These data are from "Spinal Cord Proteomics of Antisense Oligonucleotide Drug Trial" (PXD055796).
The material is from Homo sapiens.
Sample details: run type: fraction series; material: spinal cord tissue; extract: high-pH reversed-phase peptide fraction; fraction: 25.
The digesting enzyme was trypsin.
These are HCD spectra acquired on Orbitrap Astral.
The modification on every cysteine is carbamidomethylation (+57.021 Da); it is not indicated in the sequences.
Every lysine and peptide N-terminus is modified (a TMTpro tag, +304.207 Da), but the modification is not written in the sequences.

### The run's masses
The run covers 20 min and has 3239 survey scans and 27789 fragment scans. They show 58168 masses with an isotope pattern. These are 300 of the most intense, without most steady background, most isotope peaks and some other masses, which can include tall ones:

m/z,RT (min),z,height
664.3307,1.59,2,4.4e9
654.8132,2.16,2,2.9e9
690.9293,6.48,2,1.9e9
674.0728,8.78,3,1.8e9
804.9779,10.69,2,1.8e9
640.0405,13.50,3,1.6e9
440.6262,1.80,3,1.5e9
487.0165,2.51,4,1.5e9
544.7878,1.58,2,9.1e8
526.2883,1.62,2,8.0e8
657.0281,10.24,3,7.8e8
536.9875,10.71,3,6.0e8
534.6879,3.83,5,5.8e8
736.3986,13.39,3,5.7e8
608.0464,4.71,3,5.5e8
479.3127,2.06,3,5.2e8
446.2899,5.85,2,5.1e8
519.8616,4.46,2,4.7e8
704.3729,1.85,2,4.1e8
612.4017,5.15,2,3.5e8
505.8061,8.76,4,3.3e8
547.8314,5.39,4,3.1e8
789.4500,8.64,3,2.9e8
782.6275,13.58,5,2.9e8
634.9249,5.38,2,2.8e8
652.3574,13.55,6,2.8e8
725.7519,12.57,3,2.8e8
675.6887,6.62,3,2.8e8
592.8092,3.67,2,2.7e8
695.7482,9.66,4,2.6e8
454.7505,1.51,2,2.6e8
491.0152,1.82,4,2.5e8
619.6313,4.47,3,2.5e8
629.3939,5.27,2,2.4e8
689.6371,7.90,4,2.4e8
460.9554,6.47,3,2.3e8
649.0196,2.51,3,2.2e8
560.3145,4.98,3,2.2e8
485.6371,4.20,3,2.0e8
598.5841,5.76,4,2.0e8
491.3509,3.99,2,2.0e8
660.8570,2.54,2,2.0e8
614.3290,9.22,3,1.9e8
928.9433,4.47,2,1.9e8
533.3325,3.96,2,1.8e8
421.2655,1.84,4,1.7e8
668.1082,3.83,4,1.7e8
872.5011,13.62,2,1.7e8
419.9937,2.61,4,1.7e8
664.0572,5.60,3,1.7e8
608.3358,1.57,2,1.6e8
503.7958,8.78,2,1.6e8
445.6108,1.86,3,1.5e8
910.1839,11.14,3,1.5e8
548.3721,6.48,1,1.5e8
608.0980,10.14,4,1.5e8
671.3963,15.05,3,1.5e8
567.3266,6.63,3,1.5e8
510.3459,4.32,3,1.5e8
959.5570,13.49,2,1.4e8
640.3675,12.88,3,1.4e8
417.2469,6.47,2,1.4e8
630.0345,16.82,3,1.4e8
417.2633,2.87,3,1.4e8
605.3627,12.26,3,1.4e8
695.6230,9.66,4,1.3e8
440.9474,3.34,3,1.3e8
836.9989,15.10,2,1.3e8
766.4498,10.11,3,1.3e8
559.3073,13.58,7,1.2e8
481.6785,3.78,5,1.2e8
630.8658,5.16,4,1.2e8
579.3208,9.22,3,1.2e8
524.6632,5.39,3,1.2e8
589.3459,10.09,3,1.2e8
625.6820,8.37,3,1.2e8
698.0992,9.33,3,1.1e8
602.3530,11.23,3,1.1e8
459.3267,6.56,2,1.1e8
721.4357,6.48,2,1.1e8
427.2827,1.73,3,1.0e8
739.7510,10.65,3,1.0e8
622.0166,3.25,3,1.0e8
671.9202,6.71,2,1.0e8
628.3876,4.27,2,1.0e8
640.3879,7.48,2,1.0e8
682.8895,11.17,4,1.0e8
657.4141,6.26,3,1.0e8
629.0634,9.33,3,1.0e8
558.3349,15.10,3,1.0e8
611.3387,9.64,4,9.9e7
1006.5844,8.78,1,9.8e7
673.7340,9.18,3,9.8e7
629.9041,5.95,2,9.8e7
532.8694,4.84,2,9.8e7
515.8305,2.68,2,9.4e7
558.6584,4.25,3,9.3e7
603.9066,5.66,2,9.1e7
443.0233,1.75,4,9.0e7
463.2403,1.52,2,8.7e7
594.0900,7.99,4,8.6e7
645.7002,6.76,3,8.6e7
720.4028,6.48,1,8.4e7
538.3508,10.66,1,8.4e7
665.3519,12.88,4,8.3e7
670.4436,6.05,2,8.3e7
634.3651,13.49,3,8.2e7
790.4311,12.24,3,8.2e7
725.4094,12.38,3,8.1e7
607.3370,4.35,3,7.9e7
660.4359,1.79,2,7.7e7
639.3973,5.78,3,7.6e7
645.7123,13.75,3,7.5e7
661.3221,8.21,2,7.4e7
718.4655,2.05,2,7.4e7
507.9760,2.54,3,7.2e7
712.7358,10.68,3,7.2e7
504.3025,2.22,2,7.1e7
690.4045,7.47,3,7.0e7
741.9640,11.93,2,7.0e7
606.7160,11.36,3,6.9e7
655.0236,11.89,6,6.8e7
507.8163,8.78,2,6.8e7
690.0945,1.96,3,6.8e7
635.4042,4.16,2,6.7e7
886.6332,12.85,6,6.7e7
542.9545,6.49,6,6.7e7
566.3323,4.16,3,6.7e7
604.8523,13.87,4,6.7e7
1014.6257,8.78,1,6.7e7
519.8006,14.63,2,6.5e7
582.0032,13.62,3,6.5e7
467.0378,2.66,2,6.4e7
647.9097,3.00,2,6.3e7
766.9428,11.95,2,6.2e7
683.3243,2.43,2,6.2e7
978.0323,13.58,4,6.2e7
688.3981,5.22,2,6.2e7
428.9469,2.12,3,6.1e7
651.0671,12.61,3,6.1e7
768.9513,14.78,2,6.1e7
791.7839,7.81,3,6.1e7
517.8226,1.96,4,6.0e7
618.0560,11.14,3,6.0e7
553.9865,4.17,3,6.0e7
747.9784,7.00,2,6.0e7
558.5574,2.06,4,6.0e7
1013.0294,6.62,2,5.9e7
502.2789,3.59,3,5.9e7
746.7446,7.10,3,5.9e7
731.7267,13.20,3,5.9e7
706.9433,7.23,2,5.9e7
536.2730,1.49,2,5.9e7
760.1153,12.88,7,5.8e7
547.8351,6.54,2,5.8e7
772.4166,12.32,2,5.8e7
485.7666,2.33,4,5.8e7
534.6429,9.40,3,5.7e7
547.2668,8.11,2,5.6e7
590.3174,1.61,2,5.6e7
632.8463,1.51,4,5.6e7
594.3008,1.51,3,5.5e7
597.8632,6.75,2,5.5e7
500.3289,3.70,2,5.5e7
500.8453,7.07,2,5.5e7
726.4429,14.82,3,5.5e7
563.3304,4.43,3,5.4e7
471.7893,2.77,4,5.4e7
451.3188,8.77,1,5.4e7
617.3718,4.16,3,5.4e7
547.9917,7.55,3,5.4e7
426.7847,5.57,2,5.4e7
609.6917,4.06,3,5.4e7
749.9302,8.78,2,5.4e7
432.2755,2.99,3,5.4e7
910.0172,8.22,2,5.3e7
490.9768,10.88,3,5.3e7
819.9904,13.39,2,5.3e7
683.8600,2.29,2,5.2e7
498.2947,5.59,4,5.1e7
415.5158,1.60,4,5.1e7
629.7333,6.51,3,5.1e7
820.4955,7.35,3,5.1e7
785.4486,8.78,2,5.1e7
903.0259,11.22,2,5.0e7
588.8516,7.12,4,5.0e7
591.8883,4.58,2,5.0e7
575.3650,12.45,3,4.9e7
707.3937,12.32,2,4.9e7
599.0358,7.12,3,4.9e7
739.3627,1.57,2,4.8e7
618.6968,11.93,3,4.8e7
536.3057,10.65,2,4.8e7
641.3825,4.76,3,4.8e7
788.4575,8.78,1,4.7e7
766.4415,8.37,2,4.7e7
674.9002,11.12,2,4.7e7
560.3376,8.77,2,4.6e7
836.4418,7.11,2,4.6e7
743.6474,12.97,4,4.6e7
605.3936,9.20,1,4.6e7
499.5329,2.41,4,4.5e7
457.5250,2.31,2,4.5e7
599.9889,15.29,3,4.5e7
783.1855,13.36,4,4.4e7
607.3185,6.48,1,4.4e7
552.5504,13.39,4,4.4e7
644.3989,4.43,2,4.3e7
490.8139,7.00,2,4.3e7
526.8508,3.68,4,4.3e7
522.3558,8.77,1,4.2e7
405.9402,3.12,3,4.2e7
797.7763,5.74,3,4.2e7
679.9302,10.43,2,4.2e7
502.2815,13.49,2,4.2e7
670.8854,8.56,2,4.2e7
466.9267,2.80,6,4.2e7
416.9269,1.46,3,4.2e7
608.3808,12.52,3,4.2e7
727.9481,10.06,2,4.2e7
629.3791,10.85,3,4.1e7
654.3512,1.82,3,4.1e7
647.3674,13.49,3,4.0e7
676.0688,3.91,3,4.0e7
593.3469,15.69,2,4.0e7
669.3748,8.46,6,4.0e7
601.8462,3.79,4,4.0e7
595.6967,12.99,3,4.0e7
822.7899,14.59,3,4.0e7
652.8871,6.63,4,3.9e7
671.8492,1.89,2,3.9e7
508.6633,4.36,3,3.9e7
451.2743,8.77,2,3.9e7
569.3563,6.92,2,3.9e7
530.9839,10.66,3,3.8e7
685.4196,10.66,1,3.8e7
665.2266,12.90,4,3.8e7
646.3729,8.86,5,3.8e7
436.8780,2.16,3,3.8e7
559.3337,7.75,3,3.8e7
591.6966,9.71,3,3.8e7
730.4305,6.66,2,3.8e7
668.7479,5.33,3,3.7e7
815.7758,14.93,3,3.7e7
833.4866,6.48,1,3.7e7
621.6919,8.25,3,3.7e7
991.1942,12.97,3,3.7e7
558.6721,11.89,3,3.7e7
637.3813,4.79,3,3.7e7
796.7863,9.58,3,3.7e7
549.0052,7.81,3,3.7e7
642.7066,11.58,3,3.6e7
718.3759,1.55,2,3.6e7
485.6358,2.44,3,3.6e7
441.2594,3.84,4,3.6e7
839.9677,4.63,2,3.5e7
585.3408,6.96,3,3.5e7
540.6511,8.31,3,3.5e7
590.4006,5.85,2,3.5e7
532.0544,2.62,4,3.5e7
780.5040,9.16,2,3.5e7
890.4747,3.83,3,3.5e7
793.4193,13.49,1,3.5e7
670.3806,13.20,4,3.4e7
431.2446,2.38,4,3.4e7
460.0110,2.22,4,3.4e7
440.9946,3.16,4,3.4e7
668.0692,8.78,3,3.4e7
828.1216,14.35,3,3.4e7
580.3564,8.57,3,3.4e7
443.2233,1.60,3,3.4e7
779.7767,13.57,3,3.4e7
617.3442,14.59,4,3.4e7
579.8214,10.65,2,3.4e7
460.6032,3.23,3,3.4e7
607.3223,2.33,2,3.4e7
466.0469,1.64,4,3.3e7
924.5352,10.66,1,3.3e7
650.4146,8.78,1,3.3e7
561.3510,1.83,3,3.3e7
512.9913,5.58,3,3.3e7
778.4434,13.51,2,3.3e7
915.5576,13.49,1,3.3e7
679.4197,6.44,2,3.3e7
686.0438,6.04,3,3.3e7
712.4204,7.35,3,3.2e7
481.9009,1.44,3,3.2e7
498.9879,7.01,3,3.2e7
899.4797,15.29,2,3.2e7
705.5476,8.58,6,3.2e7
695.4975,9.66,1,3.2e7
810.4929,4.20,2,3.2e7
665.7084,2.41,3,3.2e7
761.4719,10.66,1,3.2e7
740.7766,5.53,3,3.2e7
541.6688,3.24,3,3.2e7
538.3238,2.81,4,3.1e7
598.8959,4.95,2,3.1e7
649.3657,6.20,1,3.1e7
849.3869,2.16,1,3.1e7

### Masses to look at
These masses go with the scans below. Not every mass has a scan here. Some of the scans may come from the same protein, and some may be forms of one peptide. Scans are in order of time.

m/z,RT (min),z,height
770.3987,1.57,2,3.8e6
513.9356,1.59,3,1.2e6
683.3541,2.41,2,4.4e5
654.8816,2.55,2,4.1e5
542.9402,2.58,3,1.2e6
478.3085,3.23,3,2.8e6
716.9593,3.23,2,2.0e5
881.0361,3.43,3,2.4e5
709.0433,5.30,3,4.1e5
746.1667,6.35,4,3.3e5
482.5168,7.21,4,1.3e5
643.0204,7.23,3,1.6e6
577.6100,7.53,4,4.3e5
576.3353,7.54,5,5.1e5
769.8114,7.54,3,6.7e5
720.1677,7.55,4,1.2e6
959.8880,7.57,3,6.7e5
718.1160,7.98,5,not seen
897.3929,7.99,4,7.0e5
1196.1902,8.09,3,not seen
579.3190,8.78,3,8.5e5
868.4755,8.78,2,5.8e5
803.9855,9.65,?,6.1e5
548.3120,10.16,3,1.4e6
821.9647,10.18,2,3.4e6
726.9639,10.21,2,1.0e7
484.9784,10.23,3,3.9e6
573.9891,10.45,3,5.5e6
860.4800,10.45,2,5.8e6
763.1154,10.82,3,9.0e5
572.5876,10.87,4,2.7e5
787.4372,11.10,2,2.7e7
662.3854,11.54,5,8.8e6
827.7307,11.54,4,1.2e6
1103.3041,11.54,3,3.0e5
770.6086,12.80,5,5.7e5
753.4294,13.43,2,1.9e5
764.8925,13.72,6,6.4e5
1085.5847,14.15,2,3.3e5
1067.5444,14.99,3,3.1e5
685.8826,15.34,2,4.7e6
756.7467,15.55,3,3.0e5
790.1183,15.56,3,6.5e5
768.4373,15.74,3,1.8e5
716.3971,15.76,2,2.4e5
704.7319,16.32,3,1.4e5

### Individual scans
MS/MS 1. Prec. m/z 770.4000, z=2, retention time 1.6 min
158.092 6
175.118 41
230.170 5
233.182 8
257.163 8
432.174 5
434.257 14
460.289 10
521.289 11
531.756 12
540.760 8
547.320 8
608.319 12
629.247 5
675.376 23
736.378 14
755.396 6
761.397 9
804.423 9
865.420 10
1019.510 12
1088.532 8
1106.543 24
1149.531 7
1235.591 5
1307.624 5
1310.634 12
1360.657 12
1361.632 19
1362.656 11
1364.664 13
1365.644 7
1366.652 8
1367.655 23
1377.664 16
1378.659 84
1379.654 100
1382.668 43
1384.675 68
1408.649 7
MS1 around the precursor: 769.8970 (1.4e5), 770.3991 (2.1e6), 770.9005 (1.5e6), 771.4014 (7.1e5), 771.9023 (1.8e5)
Assigned peaks:
175.118: y1 +R
460.289: y4 +SVV
547.320: y5 +S
675.376: y6 +Q
804.423: y7 +E
1019.510: y9 +SQ
1106.543: y10 +S
434.257: b1 +E
521.289: b2 +S
608.319: b3 +S
736.378: b4 +Q
865.420: b5 +E
158.092: y1-17
257.163: y2-17
1088.532: y10-18
1149.531: b8-18
761.397: prec-18^2
432.174: internal-SSQE
Possible peptides:
#1 ESSQEQSSVVR [very high]
From: Kallikrein-6 (KLK6, Q92876)

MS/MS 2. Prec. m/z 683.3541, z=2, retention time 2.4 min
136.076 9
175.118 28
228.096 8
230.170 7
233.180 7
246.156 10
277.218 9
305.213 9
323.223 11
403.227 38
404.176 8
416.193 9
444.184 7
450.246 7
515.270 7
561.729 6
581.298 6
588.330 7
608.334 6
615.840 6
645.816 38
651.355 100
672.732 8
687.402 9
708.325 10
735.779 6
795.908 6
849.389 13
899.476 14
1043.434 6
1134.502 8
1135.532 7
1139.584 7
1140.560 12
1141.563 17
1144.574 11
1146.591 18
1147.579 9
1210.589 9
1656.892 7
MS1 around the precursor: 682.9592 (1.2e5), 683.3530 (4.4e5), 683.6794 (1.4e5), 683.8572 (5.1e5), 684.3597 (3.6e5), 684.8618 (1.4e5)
Assigned peaks:
175.118: y1 +R
403.227: y3 +VE
581.298: b2 +M[+15.9949]E
588.330: b3-64
687.402: b4-64
899.476: b6-64
651.355: prec-64^2
305.213: intact tag
Possible peptides:
#1 M[+15.9949]EAVPDVER [high]
From: (E3-independent) E2 ubiquitin-conjugating enzyme (UBE2O, Q9C0C9)

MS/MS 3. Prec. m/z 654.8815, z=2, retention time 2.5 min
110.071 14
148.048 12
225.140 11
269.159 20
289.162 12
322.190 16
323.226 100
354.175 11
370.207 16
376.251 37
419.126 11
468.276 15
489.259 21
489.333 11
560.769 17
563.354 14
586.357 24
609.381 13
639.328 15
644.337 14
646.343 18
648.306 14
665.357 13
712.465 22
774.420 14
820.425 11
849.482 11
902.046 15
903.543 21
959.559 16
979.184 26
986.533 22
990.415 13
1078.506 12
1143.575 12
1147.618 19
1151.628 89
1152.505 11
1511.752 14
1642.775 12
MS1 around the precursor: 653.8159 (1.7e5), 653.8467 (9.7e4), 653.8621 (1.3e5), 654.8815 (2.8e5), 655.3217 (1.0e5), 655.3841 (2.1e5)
Assigned peaks: nothing assigned
Possible peptides: no reliable match

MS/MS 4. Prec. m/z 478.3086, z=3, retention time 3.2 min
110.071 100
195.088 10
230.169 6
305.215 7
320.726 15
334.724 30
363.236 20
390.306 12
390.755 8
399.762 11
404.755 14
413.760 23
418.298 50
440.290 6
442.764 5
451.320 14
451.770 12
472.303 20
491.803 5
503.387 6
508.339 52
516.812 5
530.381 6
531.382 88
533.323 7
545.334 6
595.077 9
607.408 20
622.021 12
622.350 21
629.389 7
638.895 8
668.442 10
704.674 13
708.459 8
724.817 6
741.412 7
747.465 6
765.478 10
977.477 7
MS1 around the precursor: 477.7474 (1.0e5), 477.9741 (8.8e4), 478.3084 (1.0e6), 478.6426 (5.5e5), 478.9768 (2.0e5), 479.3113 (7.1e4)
Assigned peaks:
451.320: y1 +K
508.339: y2 +G
607.408: y3 +V
708.459: y4 +T
765.478: y5 +G
451.770: y6^2 +H
418.298: b1 +L
531.382: b2 +I
668.442: b3 +H
334.724: b3^2
363.236: b4^2 +G
413.760: b5^2 +T
491.803: b7^2 +VG
747.465: y5-18
442.764: y6-18^2
404.755: b5-18^2
390.306: a1
503.387: a2
472.303: prec-18^3
195.088: internal-HG
110.071: H immonium
305.215: intact tag
Possible peptides:
#1 LIHGTVGK [very high]
From: Hepatic and glial cell adhesion molecule (HEPACAM, Q14CZ8)

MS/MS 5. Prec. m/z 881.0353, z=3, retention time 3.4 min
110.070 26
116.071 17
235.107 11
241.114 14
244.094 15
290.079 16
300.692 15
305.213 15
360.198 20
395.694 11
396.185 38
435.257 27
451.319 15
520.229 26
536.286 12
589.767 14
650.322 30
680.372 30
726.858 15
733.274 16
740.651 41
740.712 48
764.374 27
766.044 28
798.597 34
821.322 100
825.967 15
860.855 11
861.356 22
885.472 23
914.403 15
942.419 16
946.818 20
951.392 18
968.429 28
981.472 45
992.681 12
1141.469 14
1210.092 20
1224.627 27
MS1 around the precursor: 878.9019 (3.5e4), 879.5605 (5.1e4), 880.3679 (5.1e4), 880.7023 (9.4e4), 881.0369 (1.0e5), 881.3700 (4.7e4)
Assigned peaks:
360.198: y3 +GQR
520.229: y4 +C
821.322: y7 +GED
536.286: b2 +CA
650.322: b3 +N
968.429: b6 +GTC
951.392: b6-17
305.213: intact tag
Possible peptides:
#1 CANGTCLCEEGYVGEDCGQR selected as M+2 [moderate]
From: Tenascin-R (TNR, Q92752), if the peptide is right

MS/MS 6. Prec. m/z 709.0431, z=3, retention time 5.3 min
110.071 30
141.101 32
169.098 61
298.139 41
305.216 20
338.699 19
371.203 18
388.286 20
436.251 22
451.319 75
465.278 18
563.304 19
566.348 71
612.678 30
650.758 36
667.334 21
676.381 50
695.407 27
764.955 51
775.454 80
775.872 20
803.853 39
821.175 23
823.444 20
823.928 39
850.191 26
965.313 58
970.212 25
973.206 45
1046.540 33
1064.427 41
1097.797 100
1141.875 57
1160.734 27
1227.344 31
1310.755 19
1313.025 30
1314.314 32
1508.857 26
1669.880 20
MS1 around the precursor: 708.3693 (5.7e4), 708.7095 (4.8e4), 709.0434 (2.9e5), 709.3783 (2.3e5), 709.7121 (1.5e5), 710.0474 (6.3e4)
Assigned peaks:
451.319: y1 +K
566.348: y2 +D
823.444: y4 +EQ
563.304: b2 +EE
676.381: b3 +L
775.454: b4 +V
338.699: y3-18^2
667.334: y9-17^2
298.139: internal-PAE
305.216: intact tag
Possible peptides:
#1 EELVPAEETEQDK [very high]
From: Inositol 1,4,5-trisphosphate-gated calcium channel ITPR1 (ITPR1, Q14643)

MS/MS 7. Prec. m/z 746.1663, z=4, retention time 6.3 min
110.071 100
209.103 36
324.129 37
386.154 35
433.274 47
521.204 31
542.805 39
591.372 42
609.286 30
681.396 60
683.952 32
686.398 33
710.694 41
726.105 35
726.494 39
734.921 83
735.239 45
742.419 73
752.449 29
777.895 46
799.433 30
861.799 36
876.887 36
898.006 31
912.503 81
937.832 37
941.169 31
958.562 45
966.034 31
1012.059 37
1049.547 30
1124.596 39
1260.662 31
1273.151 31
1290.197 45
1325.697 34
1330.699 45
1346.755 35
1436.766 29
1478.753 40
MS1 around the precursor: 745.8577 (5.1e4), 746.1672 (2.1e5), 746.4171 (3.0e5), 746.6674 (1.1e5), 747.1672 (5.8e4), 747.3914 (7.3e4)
Assigned peaks:
591.372: y5^2
752.449: y8^2 +HAN
958.562: y12^2
433.274: b1 +Q
681.396: b3 +FT
1478.753: b10
324.129: internal-ADH
110.071: H immonium
Possible peptides:
#1 QFTPCQLLADHANSPNKK [high]
From: Trifunctional enzyme subunit alpha, mitochondrial (HADHA, P40939)

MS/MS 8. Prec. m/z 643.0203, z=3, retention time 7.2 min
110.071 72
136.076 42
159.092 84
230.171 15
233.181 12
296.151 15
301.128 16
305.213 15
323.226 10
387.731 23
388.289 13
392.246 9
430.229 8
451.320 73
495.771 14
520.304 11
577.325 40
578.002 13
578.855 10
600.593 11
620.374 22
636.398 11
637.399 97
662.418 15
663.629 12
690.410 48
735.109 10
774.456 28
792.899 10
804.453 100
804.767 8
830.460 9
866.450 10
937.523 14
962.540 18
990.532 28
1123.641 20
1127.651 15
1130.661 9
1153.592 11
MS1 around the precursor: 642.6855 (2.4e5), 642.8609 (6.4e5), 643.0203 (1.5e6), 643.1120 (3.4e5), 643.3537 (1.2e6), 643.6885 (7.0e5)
Assigned peaks:
451.320: y1 +K
637.399: y2 +W
774.456: y3 +H
387.731: y3^2
937.523: y4 +Y
392.246: b1 +S
520.304: b2 +Q
577.325: b3 +G
690.410: b4 +I
804.453: b5 +N
990.532: b6 +W
1153.592: b7 +Y
620.374: y2-17
662.418: a4
962.540: a6
301.128: internal-NW
110.071: H immonium
136.076: Y immonium
159.092: W immonium
305.213: intact tag
Possible peptides:
#1 SQGINWYHWK [very high]
From: Tenascin-R (TNR, Q92752)

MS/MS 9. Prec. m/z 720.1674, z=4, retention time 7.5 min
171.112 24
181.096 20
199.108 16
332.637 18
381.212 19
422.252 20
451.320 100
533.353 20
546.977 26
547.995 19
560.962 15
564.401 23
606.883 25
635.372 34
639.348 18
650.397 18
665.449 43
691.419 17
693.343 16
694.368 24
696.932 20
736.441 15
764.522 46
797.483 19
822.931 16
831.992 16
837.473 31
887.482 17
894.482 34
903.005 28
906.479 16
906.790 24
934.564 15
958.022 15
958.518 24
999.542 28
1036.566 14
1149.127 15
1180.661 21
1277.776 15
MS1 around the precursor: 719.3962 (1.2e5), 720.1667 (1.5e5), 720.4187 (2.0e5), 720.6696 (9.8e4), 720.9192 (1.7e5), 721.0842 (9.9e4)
Assigned peaks:
451.320: y1 +K
564.401: y2 +I
665.449: y3 +T
764.522: y4 +V
533.353: b4^2
606.883: b5^2 +F
650.397: b6^2 +S
736.441: b8^2 +TA
837.473: b10^2 +SD
894.482: b11^2 +N
958.518: b12^2 +Q
1149.127: b16-17^2
171.112: internal-PT-28
181.096: internal-PT-18
199.108: internal-PT
Possible peptides:
#1 KSQIFSTASDNQPTVTIK [very high]
From: Endoplasmic reticulum chaperone BiP (HSPA5, P11021)

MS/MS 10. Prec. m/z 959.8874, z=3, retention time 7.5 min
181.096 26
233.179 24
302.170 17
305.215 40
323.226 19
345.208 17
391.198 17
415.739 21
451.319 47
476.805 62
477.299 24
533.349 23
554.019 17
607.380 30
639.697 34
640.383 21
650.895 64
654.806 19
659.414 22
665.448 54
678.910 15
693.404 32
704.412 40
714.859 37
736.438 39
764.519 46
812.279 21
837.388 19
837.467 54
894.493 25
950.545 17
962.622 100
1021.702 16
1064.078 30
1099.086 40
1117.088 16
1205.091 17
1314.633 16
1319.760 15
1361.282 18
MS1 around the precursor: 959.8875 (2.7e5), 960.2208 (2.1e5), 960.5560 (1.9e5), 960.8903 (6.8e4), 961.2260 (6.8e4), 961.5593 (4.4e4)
The same neutral mass as scan 9, in a different charge state and at about the same time. Recurring here: scan 9's b4^2, b8^2, b10^2, b11^2, y1, y3 and y4.
Assigned peaks:
451.319: y1 +K
665.448: y3 +TI
764.519: y4 +V
962.622: y6 +PT
1319.760: y9 +DNQ
476.805: b3^2 +KSQ
533.349: b4^2 +I
736.438: b8^2
837.467: b10^2 +SD
894.493: b11^2 +N
302.170: internal-TVT
305.215: intact tag
Possible peptides:
#1 KSQIFSTASDNQPTVTIK [very high]
From: Endoplasmic reticulum chaperone BiP (HSPA5, P11021)

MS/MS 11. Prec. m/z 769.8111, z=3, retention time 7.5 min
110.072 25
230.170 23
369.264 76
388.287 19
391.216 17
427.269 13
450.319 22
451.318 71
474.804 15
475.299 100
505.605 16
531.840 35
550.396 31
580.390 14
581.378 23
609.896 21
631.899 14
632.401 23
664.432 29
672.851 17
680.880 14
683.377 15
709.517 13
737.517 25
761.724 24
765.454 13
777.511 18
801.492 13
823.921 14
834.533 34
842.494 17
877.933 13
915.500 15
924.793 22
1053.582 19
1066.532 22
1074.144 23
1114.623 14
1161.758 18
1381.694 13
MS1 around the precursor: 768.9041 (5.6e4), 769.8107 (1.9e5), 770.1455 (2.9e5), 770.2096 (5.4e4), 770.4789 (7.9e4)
Assigned peaks:
451.318: y1 +K
550.396: y2 +V
664.432: y3 +N
777.511: y4 +L
834.533: y5 +G
737.517: b1 +K
369.264: b1^2
475.299: b3^2 +PD
531.840: b4^2 +I
1161.758: b5 +V
581.378: b5^2
631.899: b6^2 +T
709.517: a1
Possible peptides:
#1 KPDIVTPNGLNVK [very high]
From: Glycogen [starch] synthase, muscle (GYS1, P13807)

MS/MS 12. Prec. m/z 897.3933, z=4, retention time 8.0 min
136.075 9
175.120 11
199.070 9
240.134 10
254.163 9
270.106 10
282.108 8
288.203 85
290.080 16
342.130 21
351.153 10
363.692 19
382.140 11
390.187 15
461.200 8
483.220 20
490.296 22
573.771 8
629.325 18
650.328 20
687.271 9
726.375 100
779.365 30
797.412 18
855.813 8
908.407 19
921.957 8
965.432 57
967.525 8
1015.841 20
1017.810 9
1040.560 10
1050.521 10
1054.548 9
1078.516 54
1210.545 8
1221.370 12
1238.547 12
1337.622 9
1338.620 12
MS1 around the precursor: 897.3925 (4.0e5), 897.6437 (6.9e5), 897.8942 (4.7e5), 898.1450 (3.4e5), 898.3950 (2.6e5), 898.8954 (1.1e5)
Assigned peaks:
175.120: y1 +R
288.203: y2 +L
629.325: y5 +PED
726.375: y6 +P
363.692: y6^2
797.412: y7 +A
967.525: y9 +AV
1054.548: y10 +S
490.296: b2 +GQ
650.328: b3 +C
779.365: b4 +E
908.407: b5 +E
965.432: b6 +G
1078.516: b7 +L
1238.547: b8 +C
1337.622: b9 +V
1050.521: a7
1210.545: a8
270.106: internal-GPD
290.080: internal-CE
342.130: internal-PED
136.075: Y immonium
1338.620: b9+i
Possible peptides:
#1 GQCEEGLCVCEEGYQGPDCSAVAPPEDLR [very high]
From: Tenascin-R (TNR, Q92752)

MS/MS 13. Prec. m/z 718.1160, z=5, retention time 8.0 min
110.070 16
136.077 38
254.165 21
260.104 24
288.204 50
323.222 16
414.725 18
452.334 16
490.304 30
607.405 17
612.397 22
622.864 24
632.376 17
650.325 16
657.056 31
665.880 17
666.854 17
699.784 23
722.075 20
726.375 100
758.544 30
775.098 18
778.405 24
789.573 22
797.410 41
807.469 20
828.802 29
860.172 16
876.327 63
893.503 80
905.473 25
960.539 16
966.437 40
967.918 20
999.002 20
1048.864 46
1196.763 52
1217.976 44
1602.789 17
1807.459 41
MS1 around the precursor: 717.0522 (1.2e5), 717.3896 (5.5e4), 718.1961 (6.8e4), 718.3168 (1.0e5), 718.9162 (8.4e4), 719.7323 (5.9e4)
Same neutral mass as scan 12, at another charge and at about the same time. The peaks in common include that scan's b2, b3, y2, y6 and y7.
Assigned peaks:
288.204: y2 +LR
726.375: y6
797.410: y7 +A
490.304: b2 +GQ
650.325: b3 +C
136.077: Y immonium
Possible peptides:
#1 GQCEEGLCVCEEGYQGPDCSAVAPPEDLR [low]
From: Tenascin-R (TNR, Q92752), if the peptide is right

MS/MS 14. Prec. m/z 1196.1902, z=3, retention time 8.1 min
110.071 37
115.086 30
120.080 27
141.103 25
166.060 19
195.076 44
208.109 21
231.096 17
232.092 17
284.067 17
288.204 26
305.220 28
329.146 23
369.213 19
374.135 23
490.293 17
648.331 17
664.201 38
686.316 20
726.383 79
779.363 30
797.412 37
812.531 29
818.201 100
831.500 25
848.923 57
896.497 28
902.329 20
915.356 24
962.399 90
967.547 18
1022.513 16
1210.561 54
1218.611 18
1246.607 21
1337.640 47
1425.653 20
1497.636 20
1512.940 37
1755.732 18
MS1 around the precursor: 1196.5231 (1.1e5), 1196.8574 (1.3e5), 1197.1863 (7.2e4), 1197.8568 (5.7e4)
Same neutral mass as scan 12, at another charge and at about the same time. Recurring here: scan 12's b2, b4, b9, y2, y6 and y7.
Assigned peaks:
288.204: y2 +LR
726.383: y6
797.412: y7 +A
896.497: y8 +V
490.293: b2 +GQ
779.363: b4 +CE
1337.640: b9
1497.636: b10 +C
1755.732: b12 +EE
Possible peptides:
#1 GQCEEGLCVCEEGYQGPDCSAVAPPEDLR [high]
From: Tenascin-R (TNR, Q92752)

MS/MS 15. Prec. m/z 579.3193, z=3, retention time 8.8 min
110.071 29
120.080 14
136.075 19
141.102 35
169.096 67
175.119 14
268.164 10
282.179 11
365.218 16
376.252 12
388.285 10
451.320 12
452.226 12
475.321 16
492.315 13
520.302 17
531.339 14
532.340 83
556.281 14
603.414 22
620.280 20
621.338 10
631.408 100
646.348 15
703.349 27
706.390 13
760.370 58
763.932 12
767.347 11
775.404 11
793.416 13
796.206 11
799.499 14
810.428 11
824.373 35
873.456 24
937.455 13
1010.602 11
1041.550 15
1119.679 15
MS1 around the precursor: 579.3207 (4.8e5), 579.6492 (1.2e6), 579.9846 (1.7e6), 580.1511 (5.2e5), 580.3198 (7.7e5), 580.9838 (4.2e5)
Assigned peaks:
175.119: y1 +R
620.280: y5
767.347: y6 +F
824.373: y7 +G
937.455: y8 +L
376.252: b1 +A
475.321: b2 +V
532.340: b3 +G
631.408: b4 +V
799.499: b6 +PA
556.281: y5-64
703.349: y6-64
760.370: y7-64
873.456: y8-64
1041.550: y10-64
603.414: a4
268.164: internal-VPA
282.179: internal-PAL
120.080: F immonium
Possible peptides:
#1 AVGVPALGFSPM[+15.9949]NR [very high]
From: Aminoacylase-1 (ACY1, Q03154)

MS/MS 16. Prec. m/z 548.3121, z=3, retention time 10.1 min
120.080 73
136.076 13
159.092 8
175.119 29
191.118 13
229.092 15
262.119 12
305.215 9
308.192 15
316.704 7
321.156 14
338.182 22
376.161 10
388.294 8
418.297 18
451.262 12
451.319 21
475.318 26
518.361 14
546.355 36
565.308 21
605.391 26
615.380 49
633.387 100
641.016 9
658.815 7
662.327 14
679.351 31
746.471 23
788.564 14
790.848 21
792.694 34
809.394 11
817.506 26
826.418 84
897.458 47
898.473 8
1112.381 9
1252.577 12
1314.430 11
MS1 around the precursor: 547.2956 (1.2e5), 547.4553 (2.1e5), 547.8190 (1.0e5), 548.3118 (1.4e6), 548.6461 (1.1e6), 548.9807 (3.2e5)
Assigned peaks:
175.119: y1 +R
338.182: y2 +Y
451.262: y3 +I
565.308: y4 +N
679.351: y5 +N
826.418: y6 +F
897.458: y7 +A
418.297: b1 +L
475.318: b2 +G
546.355: b3 +A
633.387: b4 +S
746.471: b5 +L
817.506: b6 +A
321.156: y2-17
662.327: y5-17
809.394: y6-17
615.380: b4-18
518.361: a3
605.391: a4
229.092: internal-NN
262.119: internal-FN
376.161: internal-FNN
120.080: F immonium
136.076: Y immonium
305.215: intact tag
Possible peptides:
#1 LGASLAFNNIYR [very high]
From: DNA-dependent protein kinase catalytic subunit (PRKDC, P78527)

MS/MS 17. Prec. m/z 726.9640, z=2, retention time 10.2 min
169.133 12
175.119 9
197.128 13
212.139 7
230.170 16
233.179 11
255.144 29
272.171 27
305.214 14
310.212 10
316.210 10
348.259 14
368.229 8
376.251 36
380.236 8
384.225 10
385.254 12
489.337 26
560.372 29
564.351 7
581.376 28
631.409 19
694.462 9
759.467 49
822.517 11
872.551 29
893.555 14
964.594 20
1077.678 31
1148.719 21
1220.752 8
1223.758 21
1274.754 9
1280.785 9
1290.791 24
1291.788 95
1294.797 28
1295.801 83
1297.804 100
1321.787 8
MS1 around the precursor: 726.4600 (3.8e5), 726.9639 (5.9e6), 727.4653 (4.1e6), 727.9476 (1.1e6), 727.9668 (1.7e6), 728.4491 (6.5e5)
Assigned peaks:
175.119: y1 +R
272.171: y2 +P
385.254: y3 +L
581.376: y5 +PV
694.462: y6 +L
822.517: y7 +Q
893.555: y8 +A
964.594: y9 +A
1077.678: y10 +L
376.251: b1 +A
489.337: b2 +L
560.372: b3 +A
631.409: b4 +A
759.467: b5 +Q
872.551: b6 +L
255.144: y2-17
368.229: y3-17
564.351: y5-17
348.259: a1
169.133: internal-PV-28
197.128: internal-PV
310.212: internal-LPV
384.225: internal-LAAQ
305.214: intact tag
Possible peptides:
#1 ALAAQLPVLPR [very high]
From: Oxaloacetate tautomerase FAHD2A, mitochondrial (FAHD2A, Q96GK7)

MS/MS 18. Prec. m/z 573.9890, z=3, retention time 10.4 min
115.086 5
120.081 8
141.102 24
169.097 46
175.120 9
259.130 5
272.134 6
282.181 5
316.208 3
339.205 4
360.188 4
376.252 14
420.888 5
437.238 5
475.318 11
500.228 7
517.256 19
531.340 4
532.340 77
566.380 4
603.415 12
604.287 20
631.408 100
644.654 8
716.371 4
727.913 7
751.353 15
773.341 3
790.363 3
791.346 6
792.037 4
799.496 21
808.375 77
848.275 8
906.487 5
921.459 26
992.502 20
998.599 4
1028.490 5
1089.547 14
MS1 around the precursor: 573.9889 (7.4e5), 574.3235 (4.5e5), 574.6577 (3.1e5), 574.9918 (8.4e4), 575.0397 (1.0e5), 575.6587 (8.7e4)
Against scan 15, this peptide measures about 15.99 Da lighter. Shared peaks include that scan's b1, b2, b3, b4, b6 and y1. Shifted by that mass: scan 15's y5 to 604.287, y6 to 751.353, y7 to 808.375, y8 to 921.459.
Assigned peaks:
175.120: y1 +R
517.256: y4 +PMN
259.130: y4^2
604.287: y5 +S
751.353: y6 +F
808.375: y7 +G
921.459: y8 +L
992.502: y9 +A
1089.547: y10 +P
376.252: b1 +A
475.318: b2 +V
532.340: b3 +G
631.408: b4 +V
799.496: b6 +PA
272.134: y2-17
500.228: y4-17
790.363: y7-18
791.346: y7-17
603.415: a4
141.102: internal-PA-28
169.097: internal-PA
282.181: internal-PAL
339.205: internal-PALG
120.081: F immonium
Possible peptides:
#1 AVGVPALGFSPMNR [very high]
From: Aminoacylase-1 (ACY1, Q03154)

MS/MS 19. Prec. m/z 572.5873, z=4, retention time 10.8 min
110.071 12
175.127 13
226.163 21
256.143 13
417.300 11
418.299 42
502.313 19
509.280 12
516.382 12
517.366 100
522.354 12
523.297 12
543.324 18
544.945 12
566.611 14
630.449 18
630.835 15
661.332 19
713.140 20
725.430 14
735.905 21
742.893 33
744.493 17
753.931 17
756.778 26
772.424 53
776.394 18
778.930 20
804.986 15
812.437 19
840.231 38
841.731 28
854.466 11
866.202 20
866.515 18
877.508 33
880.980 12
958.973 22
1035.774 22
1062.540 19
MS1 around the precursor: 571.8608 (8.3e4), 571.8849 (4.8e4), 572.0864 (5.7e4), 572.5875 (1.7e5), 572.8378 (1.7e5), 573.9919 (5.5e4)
Assigned peaks:
226.163: y1^2 +K
522.354: y2 +A
543.324: y6^2
772.424: y10^2
418.299: b1 +L
517.366: b2 +V
630.449: b3 +I
744.493: b4 +N
Possible peptides:
#1 LVINTEEVFRPYAK [very high]
From: DNA-dependent protein kinase catalytic subunit (PRKDC, P78527)

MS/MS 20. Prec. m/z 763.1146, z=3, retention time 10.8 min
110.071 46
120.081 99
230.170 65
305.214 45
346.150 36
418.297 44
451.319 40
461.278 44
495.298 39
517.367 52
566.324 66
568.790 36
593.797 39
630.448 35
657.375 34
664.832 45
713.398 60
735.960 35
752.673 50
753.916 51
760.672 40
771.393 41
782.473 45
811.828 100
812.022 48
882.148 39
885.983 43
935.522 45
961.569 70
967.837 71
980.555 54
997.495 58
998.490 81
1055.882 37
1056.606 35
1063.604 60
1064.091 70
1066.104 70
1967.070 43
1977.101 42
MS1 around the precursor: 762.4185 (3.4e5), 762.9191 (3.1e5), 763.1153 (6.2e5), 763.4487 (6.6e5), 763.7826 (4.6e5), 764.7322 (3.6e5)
Same neutral mass as scan 19, in a different charge state and at about the same time. Shared peaks include that scan's b1, b2 and b3.
Assigned peaks:
451.319: y1 +K
782.473: y4 +PYA
657.375: y8^2
885.983: y12^2
935.522: y13^2 +V
418.297: b1 +L
517.367: b2 +V
630.448: b3 +I
461.278: y5-17^2
120.081: F immonium
305.214: intact tag
Possible peptides:
#1 LVINTEEVFRPYAK [high]
From: DNA-dependent protein kinase catalytic subunit (PRKDC, P78527)

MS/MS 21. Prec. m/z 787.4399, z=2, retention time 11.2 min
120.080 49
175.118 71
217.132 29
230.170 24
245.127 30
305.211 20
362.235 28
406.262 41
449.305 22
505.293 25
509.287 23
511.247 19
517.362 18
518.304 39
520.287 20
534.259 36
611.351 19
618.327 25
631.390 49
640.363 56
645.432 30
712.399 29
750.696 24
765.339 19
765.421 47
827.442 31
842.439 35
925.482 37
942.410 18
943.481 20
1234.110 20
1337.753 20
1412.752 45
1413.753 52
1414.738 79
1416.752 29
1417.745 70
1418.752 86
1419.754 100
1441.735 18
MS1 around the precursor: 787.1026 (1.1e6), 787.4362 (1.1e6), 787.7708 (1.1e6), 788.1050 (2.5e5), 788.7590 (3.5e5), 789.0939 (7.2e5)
Assigned peaks:
175.118: y1 +R
518.304: y4 +PFV
631.390: y5 +I
406.262: b1 +T
640.363: b3 +AY
842.439: b5 +AM
943.481: b6 +T
925.482: b6-18
449.305: a2
120.080: F immonium
305.211: intact tag
Possible peptides:
#1 TAYAMTIPFVR [very high]
From: Trifunctional enzyme subunit alpha, mitochondrial (HADHA, P40939)

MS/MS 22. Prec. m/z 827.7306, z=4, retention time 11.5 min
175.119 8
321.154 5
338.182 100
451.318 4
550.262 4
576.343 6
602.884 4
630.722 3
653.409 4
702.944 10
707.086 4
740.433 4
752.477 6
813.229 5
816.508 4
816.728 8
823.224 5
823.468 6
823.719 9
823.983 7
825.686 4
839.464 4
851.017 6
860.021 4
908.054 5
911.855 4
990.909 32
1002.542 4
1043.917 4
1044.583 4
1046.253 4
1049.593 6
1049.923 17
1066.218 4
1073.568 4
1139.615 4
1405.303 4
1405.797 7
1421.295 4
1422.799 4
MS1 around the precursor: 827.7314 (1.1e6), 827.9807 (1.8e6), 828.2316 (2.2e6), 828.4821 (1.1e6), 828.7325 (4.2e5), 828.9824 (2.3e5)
Assigned peaks:
175.119: y1 +R
338.182: y2 +Y
550.262: y4 +PD
576.343: b2 +RD
602.884: b5^2 +KPV
653.409: b6^2 +T
702.944: b7^2 +V
752.477: b8^2 +V
816.508: b9^2 +Q
860.021: b10^2 +S
707.086: b14^3
990.909: b22^3
321.154: y2-17
1073.568: y9-17
851.017: b10-18^2
908.054: b11-17^2
823.224: prec-18^4
823.468: prec-17^4
823.719: prec-17^4+i
Possible peptides:
#1 RDKPVTVVQSIGTEVIGTLRPDYR [high]
From: Hepatic and glial cell adhesion molecule (HEPACAM, Q14CZ8)

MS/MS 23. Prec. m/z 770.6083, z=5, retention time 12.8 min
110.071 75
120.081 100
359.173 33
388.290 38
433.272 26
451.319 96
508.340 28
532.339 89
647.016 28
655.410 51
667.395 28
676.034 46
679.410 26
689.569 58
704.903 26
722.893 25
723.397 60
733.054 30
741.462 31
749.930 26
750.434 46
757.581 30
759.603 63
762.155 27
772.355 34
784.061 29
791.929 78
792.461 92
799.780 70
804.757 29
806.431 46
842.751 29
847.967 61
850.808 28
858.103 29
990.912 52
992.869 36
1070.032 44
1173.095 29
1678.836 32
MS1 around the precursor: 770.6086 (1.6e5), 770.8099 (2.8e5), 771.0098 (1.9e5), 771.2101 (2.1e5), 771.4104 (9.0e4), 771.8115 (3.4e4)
Assigned peaks:
451.319: y1 +K
508.340: y2 +G
655.410: y3 +F
792.461: y4 +H
704.903: y9^2
433.272: b1 +Q
532.339: b2 +V
679.410: b3 +F
722.893: b10^2
847.967: b12^2 +HI
647.016: b14^3 +PF
359.173: internal-PFN
110.071: H immonium
120.081: F immonium
Possible peptides:
#1 QVFGQTTIHQHIPFNWDSEFVQLHFGK [high]
From: Electrogenic aspartate/glutamate antiporter SLC25A13, mitochondrial (SLC25A13, Q9UJS0)

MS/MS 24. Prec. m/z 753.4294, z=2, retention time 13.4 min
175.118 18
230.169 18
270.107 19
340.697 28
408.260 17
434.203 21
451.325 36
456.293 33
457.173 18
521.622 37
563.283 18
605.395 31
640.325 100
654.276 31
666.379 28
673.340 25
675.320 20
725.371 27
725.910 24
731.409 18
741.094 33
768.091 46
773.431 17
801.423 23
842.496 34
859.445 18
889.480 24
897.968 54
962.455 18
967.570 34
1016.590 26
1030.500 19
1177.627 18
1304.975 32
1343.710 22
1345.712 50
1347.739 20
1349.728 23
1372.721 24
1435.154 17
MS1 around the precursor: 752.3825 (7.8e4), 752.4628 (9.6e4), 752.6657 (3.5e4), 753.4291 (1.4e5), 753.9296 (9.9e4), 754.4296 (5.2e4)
Assigned peaks:
175.118: y1 +R
456.293: y4 +ALP
842.496: y7 +CIL
Possible peptides:
#1 LMDCILALPR [high]
From: Spatacsin (SPG11, Q96JI7)

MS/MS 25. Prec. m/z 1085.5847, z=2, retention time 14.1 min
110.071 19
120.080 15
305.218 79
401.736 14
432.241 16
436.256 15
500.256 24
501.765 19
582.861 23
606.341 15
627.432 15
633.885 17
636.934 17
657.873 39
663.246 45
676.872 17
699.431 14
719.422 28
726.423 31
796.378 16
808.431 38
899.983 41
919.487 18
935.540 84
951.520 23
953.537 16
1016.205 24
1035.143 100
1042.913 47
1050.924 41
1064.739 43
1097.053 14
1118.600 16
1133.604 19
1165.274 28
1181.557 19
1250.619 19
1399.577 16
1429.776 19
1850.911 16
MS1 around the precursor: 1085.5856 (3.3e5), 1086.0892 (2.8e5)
Assigned peaks:
919.487: b6
1133.604: y10-17
120.080: F immonium
Possible peptides:
#1 VNGSEQTVVAFFIMPAR [low]
From: Glycogen [starch] synthase, muscle (GYS1, P13807), if the peptide is right

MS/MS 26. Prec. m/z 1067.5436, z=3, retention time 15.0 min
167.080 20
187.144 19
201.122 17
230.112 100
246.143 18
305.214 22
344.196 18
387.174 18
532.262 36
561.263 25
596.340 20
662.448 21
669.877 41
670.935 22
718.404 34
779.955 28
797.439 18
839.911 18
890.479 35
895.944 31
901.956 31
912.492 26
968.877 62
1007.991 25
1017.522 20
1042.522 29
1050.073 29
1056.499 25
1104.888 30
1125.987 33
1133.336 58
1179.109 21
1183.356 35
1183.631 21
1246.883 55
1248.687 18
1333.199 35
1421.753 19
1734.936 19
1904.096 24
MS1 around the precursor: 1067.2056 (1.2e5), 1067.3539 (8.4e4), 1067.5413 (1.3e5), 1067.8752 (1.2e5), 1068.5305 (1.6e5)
Assigned peaks: nothing assigned
Possible peptides: none found

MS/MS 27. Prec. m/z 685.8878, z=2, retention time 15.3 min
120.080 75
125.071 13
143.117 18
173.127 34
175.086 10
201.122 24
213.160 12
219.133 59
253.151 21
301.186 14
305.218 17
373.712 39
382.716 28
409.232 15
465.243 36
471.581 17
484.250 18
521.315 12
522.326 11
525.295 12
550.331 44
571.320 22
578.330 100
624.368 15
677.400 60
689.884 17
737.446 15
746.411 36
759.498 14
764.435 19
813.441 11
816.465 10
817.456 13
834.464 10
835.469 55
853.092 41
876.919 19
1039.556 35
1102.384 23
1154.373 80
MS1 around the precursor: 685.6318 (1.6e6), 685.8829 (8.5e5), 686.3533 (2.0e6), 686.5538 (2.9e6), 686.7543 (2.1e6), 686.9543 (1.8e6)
Assigned peaks:
219.133: y2 +SI
465.243: b1 +C
578.330: b2 +I
677.400: b3 +V
764.435: b4 +S
835.469: b5 +A
1039.556: b7 +FG
201.122: y2-18
746.411: b4-18
817.456: b5-18
550.331: a2
213.160: internal-IV
120.080: F immonium
Possible peptides:
#1 CIVSAFGLSI [very high]
From: Dynein light chain Tctex-type 1 (DYNLT1, P63172)

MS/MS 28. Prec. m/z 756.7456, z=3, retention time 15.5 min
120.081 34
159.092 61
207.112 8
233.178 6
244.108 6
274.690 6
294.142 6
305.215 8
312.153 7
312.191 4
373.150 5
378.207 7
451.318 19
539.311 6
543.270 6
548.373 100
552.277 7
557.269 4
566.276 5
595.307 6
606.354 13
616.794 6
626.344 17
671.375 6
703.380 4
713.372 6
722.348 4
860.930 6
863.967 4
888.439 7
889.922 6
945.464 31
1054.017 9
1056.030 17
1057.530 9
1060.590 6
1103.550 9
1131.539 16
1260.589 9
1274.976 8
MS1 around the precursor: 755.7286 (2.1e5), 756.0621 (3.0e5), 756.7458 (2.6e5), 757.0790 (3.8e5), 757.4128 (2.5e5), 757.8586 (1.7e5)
Assigned peaks:
451.318: y1 +K
548.373: y2 +P
274.690: y2^2
539.311: b2 +SF
626.344: b3 +S
888.439: b5 +FD
945.464: b6 +G
1131.539: b7 +W
1260.589: b8 +E
1103.550: a7
244.108: internal-GW
373.150: internal-GWE
120.081: F immonium
159.092: W immonium
305.215: intact tag
Possible peptides:
#1 SFSFDGWEISFIPK [very high]
From: Tenascin-R (TNR, Q92752)

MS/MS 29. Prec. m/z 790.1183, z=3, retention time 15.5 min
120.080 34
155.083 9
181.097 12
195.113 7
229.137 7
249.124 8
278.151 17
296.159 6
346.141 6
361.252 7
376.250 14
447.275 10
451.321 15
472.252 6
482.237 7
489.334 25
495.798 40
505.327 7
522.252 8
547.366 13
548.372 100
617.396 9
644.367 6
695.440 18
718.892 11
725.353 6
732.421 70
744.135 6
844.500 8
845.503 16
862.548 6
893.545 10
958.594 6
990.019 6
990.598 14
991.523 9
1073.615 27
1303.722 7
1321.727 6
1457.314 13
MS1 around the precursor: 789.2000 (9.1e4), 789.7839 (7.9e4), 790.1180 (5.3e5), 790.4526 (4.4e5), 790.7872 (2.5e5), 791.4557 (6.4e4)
Assigned peaks:
451.321: y1 +K
548.372: y2 +P
695.440: y3 +F
893.545: y5 +PT
447.275: y5^2
990.598: y6 +P
495.798: y6^2
376.250: b1 +A
489.334: b2 +L
617.396: b3 +Q
732.421: b4 +D
845.503: b5 +L
958.594: b6 +L
1073.615: b7 +D
1321.727: b9 +FT
1303.722: b9-18
155.083: internal-GP
195.113: internal-PP
249.124: internal-FT
278.151: internal-PPT-18
296.159: internal-PPT
120.080: F immonium
Possible peptides:
#1 ALQDLLDFTGPPTFPK [very high]
From: Isoform 4 of MAP7 domain-containing protein 2 (MAP7D2, Q96T17-4) (or a close relative)

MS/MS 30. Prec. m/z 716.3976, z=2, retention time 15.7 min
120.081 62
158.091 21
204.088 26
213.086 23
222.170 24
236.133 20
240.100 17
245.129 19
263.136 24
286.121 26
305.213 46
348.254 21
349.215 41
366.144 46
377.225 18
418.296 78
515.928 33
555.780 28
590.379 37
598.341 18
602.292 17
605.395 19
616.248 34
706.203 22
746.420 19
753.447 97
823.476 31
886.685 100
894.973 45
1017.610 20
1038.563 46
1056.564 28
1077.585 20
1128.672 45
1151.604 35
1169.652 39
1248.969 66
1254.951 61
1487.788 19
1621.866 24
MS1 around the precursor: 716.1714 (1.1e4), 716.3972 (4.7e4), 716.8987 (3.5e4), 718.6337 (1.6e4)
Assigned peaks:
263.136: y2 +PF
418.296: b1 +L
590.379: b3 +TA
753.447: b4 +Y
1056.564: b7 +AMT
1169.652: b8 +I
245.129: y2-18
1038.563: b7-18
366.144: internal-YAM
120.081: F immonium
305.213: intact tag
Possible peptides:
#1 LTAYAMTIPF [very high]
From: Trifunctional enzyme subunit alpha, mitochondrial (HADHA, P40939)

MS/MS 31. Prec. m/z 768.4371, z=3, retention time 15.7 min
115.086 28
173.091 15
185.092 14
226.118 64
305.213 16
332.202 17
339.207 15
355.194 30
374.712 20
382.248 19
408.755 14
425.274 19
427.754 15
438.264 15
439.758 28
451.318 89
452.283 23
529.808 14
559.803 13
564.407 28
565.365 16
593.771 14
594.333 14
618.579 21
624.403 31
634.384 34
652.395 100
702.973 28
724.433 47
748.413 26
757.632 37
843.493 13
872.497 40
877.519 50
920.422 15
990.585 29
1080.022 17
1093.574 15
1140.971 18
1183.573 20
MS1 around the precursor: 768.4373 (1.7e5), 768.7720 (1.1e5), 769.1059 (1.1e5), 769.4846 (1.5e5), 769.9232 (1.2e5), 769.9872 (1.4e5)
Assigned peaks:
451.318: y1 +K
564.407: y2 +L
724.433: y3 +C
452.283: b1 +F
565.365: b2 +L
652.395: b3 +S
877.519: b5 +PQ
990.585: b6 +L
634.384: b3-18
624.403: a3
185.092: internal-SP
226.118: internal-PQ
305.213: intact tag
Possible peptides:
#1 FLSPQLIAEEFCLK [very high]
From: Serine/threonine-protein kinase Nek1 (NEK1, Q96PY6)

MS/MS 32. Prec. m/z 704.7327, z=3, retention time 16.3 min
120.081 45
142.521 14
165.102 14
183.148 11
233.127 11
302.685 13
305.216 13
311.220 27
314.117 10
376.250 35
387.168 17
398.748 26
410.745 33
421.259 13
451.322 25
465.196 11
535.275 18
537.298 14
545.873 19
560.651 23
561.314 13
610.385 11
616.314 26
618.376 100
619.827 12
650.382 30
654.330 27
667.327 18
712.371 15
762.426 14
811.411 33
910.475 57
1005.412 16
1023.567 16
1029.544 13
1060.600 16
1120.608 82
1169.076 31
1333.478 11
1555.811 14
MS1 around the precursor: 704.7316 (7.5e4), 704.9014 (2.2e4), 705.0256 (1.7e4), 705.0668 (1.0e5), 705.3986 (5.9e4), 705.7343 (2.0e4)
Assigned peaks:
421.259: y3 +VFR
811.411: y6 +FNE
910.475: y7 +V
1023.567: y8 +L
1120.608: y9 +P
376.250: b1 +A
618.376: b3 +LE
120.081: F immonium
305.216: intact tag
Possible peptides:
#1 ALEFQVPLVFNEVFR [very high]
From: Protein WWC3 (WWC3, Q9ULE0)

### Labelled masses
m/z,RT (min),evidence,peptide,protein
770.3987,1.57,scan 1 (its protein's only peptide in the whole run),ESSQEQSSVVR,KLK6 (rests on one peptide)
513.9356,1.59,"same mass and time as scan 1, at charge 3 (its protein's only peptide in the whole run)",ESSQEQSSVVR,KLK6 (rests on one peptide)
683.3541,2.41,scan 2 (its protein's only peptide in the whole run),M[+15.9949]EAVPDVER,UBE2O (rests on one peptide)
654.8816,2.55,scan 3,unknown,-
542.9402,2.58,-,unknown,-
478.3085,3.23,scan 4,LIHGTVGK,HEPACAM
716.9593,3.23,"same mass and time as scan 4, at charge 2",LIHGTVGK,HEPACAM
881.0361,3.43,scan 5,CANGTCLCEEGYVGEDCGQR selected as M+2 (uncertain),"TNR, if the peptide is right"
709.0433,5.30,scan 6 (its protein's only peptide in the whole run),EELVPAEETEQDK,ITPR1 (rests on one peptide)
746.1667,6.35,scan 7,QFTPCQLLADHANSPNKK,HADHA
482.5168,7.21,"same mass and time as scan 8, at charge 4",SQGINWYHWK,TNR
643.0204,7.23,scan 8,SQGINWYHWK,TNR
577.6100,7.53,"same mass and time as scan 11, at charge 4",KPDIVTPNGLNVK,GYS1
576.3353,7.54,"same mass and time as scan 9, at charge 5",KSQIFSTASDNQPTVTIK,HSPA5
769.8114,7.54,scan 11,KPDIVTPNGLNVK,GYS1
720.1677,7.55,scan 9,KSQIFSTASDNQPTVTIK,HSPA5
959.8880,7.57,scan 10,KSQIFSTASDNQPTVTIK,HSPA5
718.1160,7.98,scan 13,GQCEEGLCVCEEGYQGPDCSAVAPPEDLR (uncertain),"TNR, if the peptide is right"
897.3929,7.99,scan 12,GQCEEGLCVCEEGYQGPDCSAVAPPEDLR,TNR
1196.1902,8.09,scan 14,GQCEEGLCVCEEGYQGPDCSAVAPPEDLR,TNR
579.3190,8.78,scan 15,AVGVPALGFSPM[+15.9949]NR,ACY1
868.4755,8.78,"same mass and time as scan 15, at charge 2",AVGVPALGFSPM[+15.9949]NR,ACY1
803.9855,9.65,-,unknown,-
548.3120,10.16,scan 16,LGASLAFNNIYR,PRKDC
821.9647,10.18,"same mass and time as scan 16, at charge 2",LGASLAFNNIYR,PRKDC
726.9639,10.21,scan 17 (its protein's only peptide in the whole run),ALAAQLPVLPR,FAHD2A (rests on one peptide)
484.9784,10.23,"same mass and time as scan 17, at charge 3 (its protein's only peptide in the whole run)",ALAAQLPVLPR,FAHD2A (rests on one peptide)
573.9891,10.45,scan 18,AVGVPALGFSPMNR,ACY1
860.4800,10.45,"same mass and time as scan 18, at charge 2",AVGVPALGFSPMNR,ACY1
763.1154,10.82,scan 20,LVINTEEVFRPYAK,PRKDC
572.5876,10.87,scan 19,LVINTEEVFRPYAK,PRKDC
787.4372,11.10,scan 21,TAYAMTIPFVR,HADHA
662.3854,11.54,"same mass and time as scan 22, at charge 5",RDKPVTVVQSIGTEVIGTLRPDYR,HEPACAM
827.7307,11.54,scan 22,RDKPVTVVQSIGTEVIGTLRPDYR,HEPACAM
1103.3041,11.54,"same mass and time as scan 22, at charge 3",RDKPVTVVQSIGTEVIGTLRPDYR,HEPACAM
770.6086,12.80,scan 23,QVFGQTTIHQHIPFNWDSEFVQLHFGK,SLC25A13
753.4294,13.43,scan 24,LMDCILALPR,SPG11
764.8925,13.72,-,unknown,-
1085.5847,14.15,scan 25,VNGSEQTVVAFFIMPAR (uncertain),"GYS1, if the peptide is right"
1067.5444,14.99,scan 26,unknown,-
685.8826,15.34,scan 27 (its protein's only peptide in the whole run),CIVSAFGLSI,DYNLT1 (rests on one peptide)
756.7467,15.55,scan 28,SFSFDGWEISFIPK,TNR
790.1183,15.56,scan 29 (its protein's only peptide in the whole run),ALQDLLDFTGPPTFPK,MAP7D2 (or a close relative) (rests on one peptide)
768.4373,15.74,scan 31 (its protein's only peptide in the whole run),FLSPQLIAEEFCLK,NEK1 (rests on one peptide)
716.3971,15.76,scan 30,LTAYAMTIPF,HADHA
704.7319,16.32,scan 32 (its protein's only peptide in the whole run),ALEFQVPLVFNEVFR,WWC3 (rests on one peptide)

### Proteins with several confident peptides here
- Scans 4 and 22: 2 peptides of Hepatic and glial cell adhesion molecule (HEPACAM, Q14CZ8). These scans cover residues 42-49 and 73-96 of its 416 residues.
- Scans 7, 21 and 30: 3 peptides of Trifunctional enzyme subunit alpha, mitochondrial (HADHA, P40939). These scans cover residues 268-279 and 743-760 of its 763 residues.
- Scans 8, 12, 14 and 28: 3 peptides of Tenascin-R (TNR, Q92752). These scans cover residues 305-333, 439-452 and 1318-1327 of its 1358 residues. Scans 5 and 13 may belong here too.
- Scans 16, 19 and 20: 2 peptides of DNA-dependent protein kinase catalytic subunit (PRKDC, P78527). These scans cover residues 1076-1087 and 2149-2162 of its 4128 residues.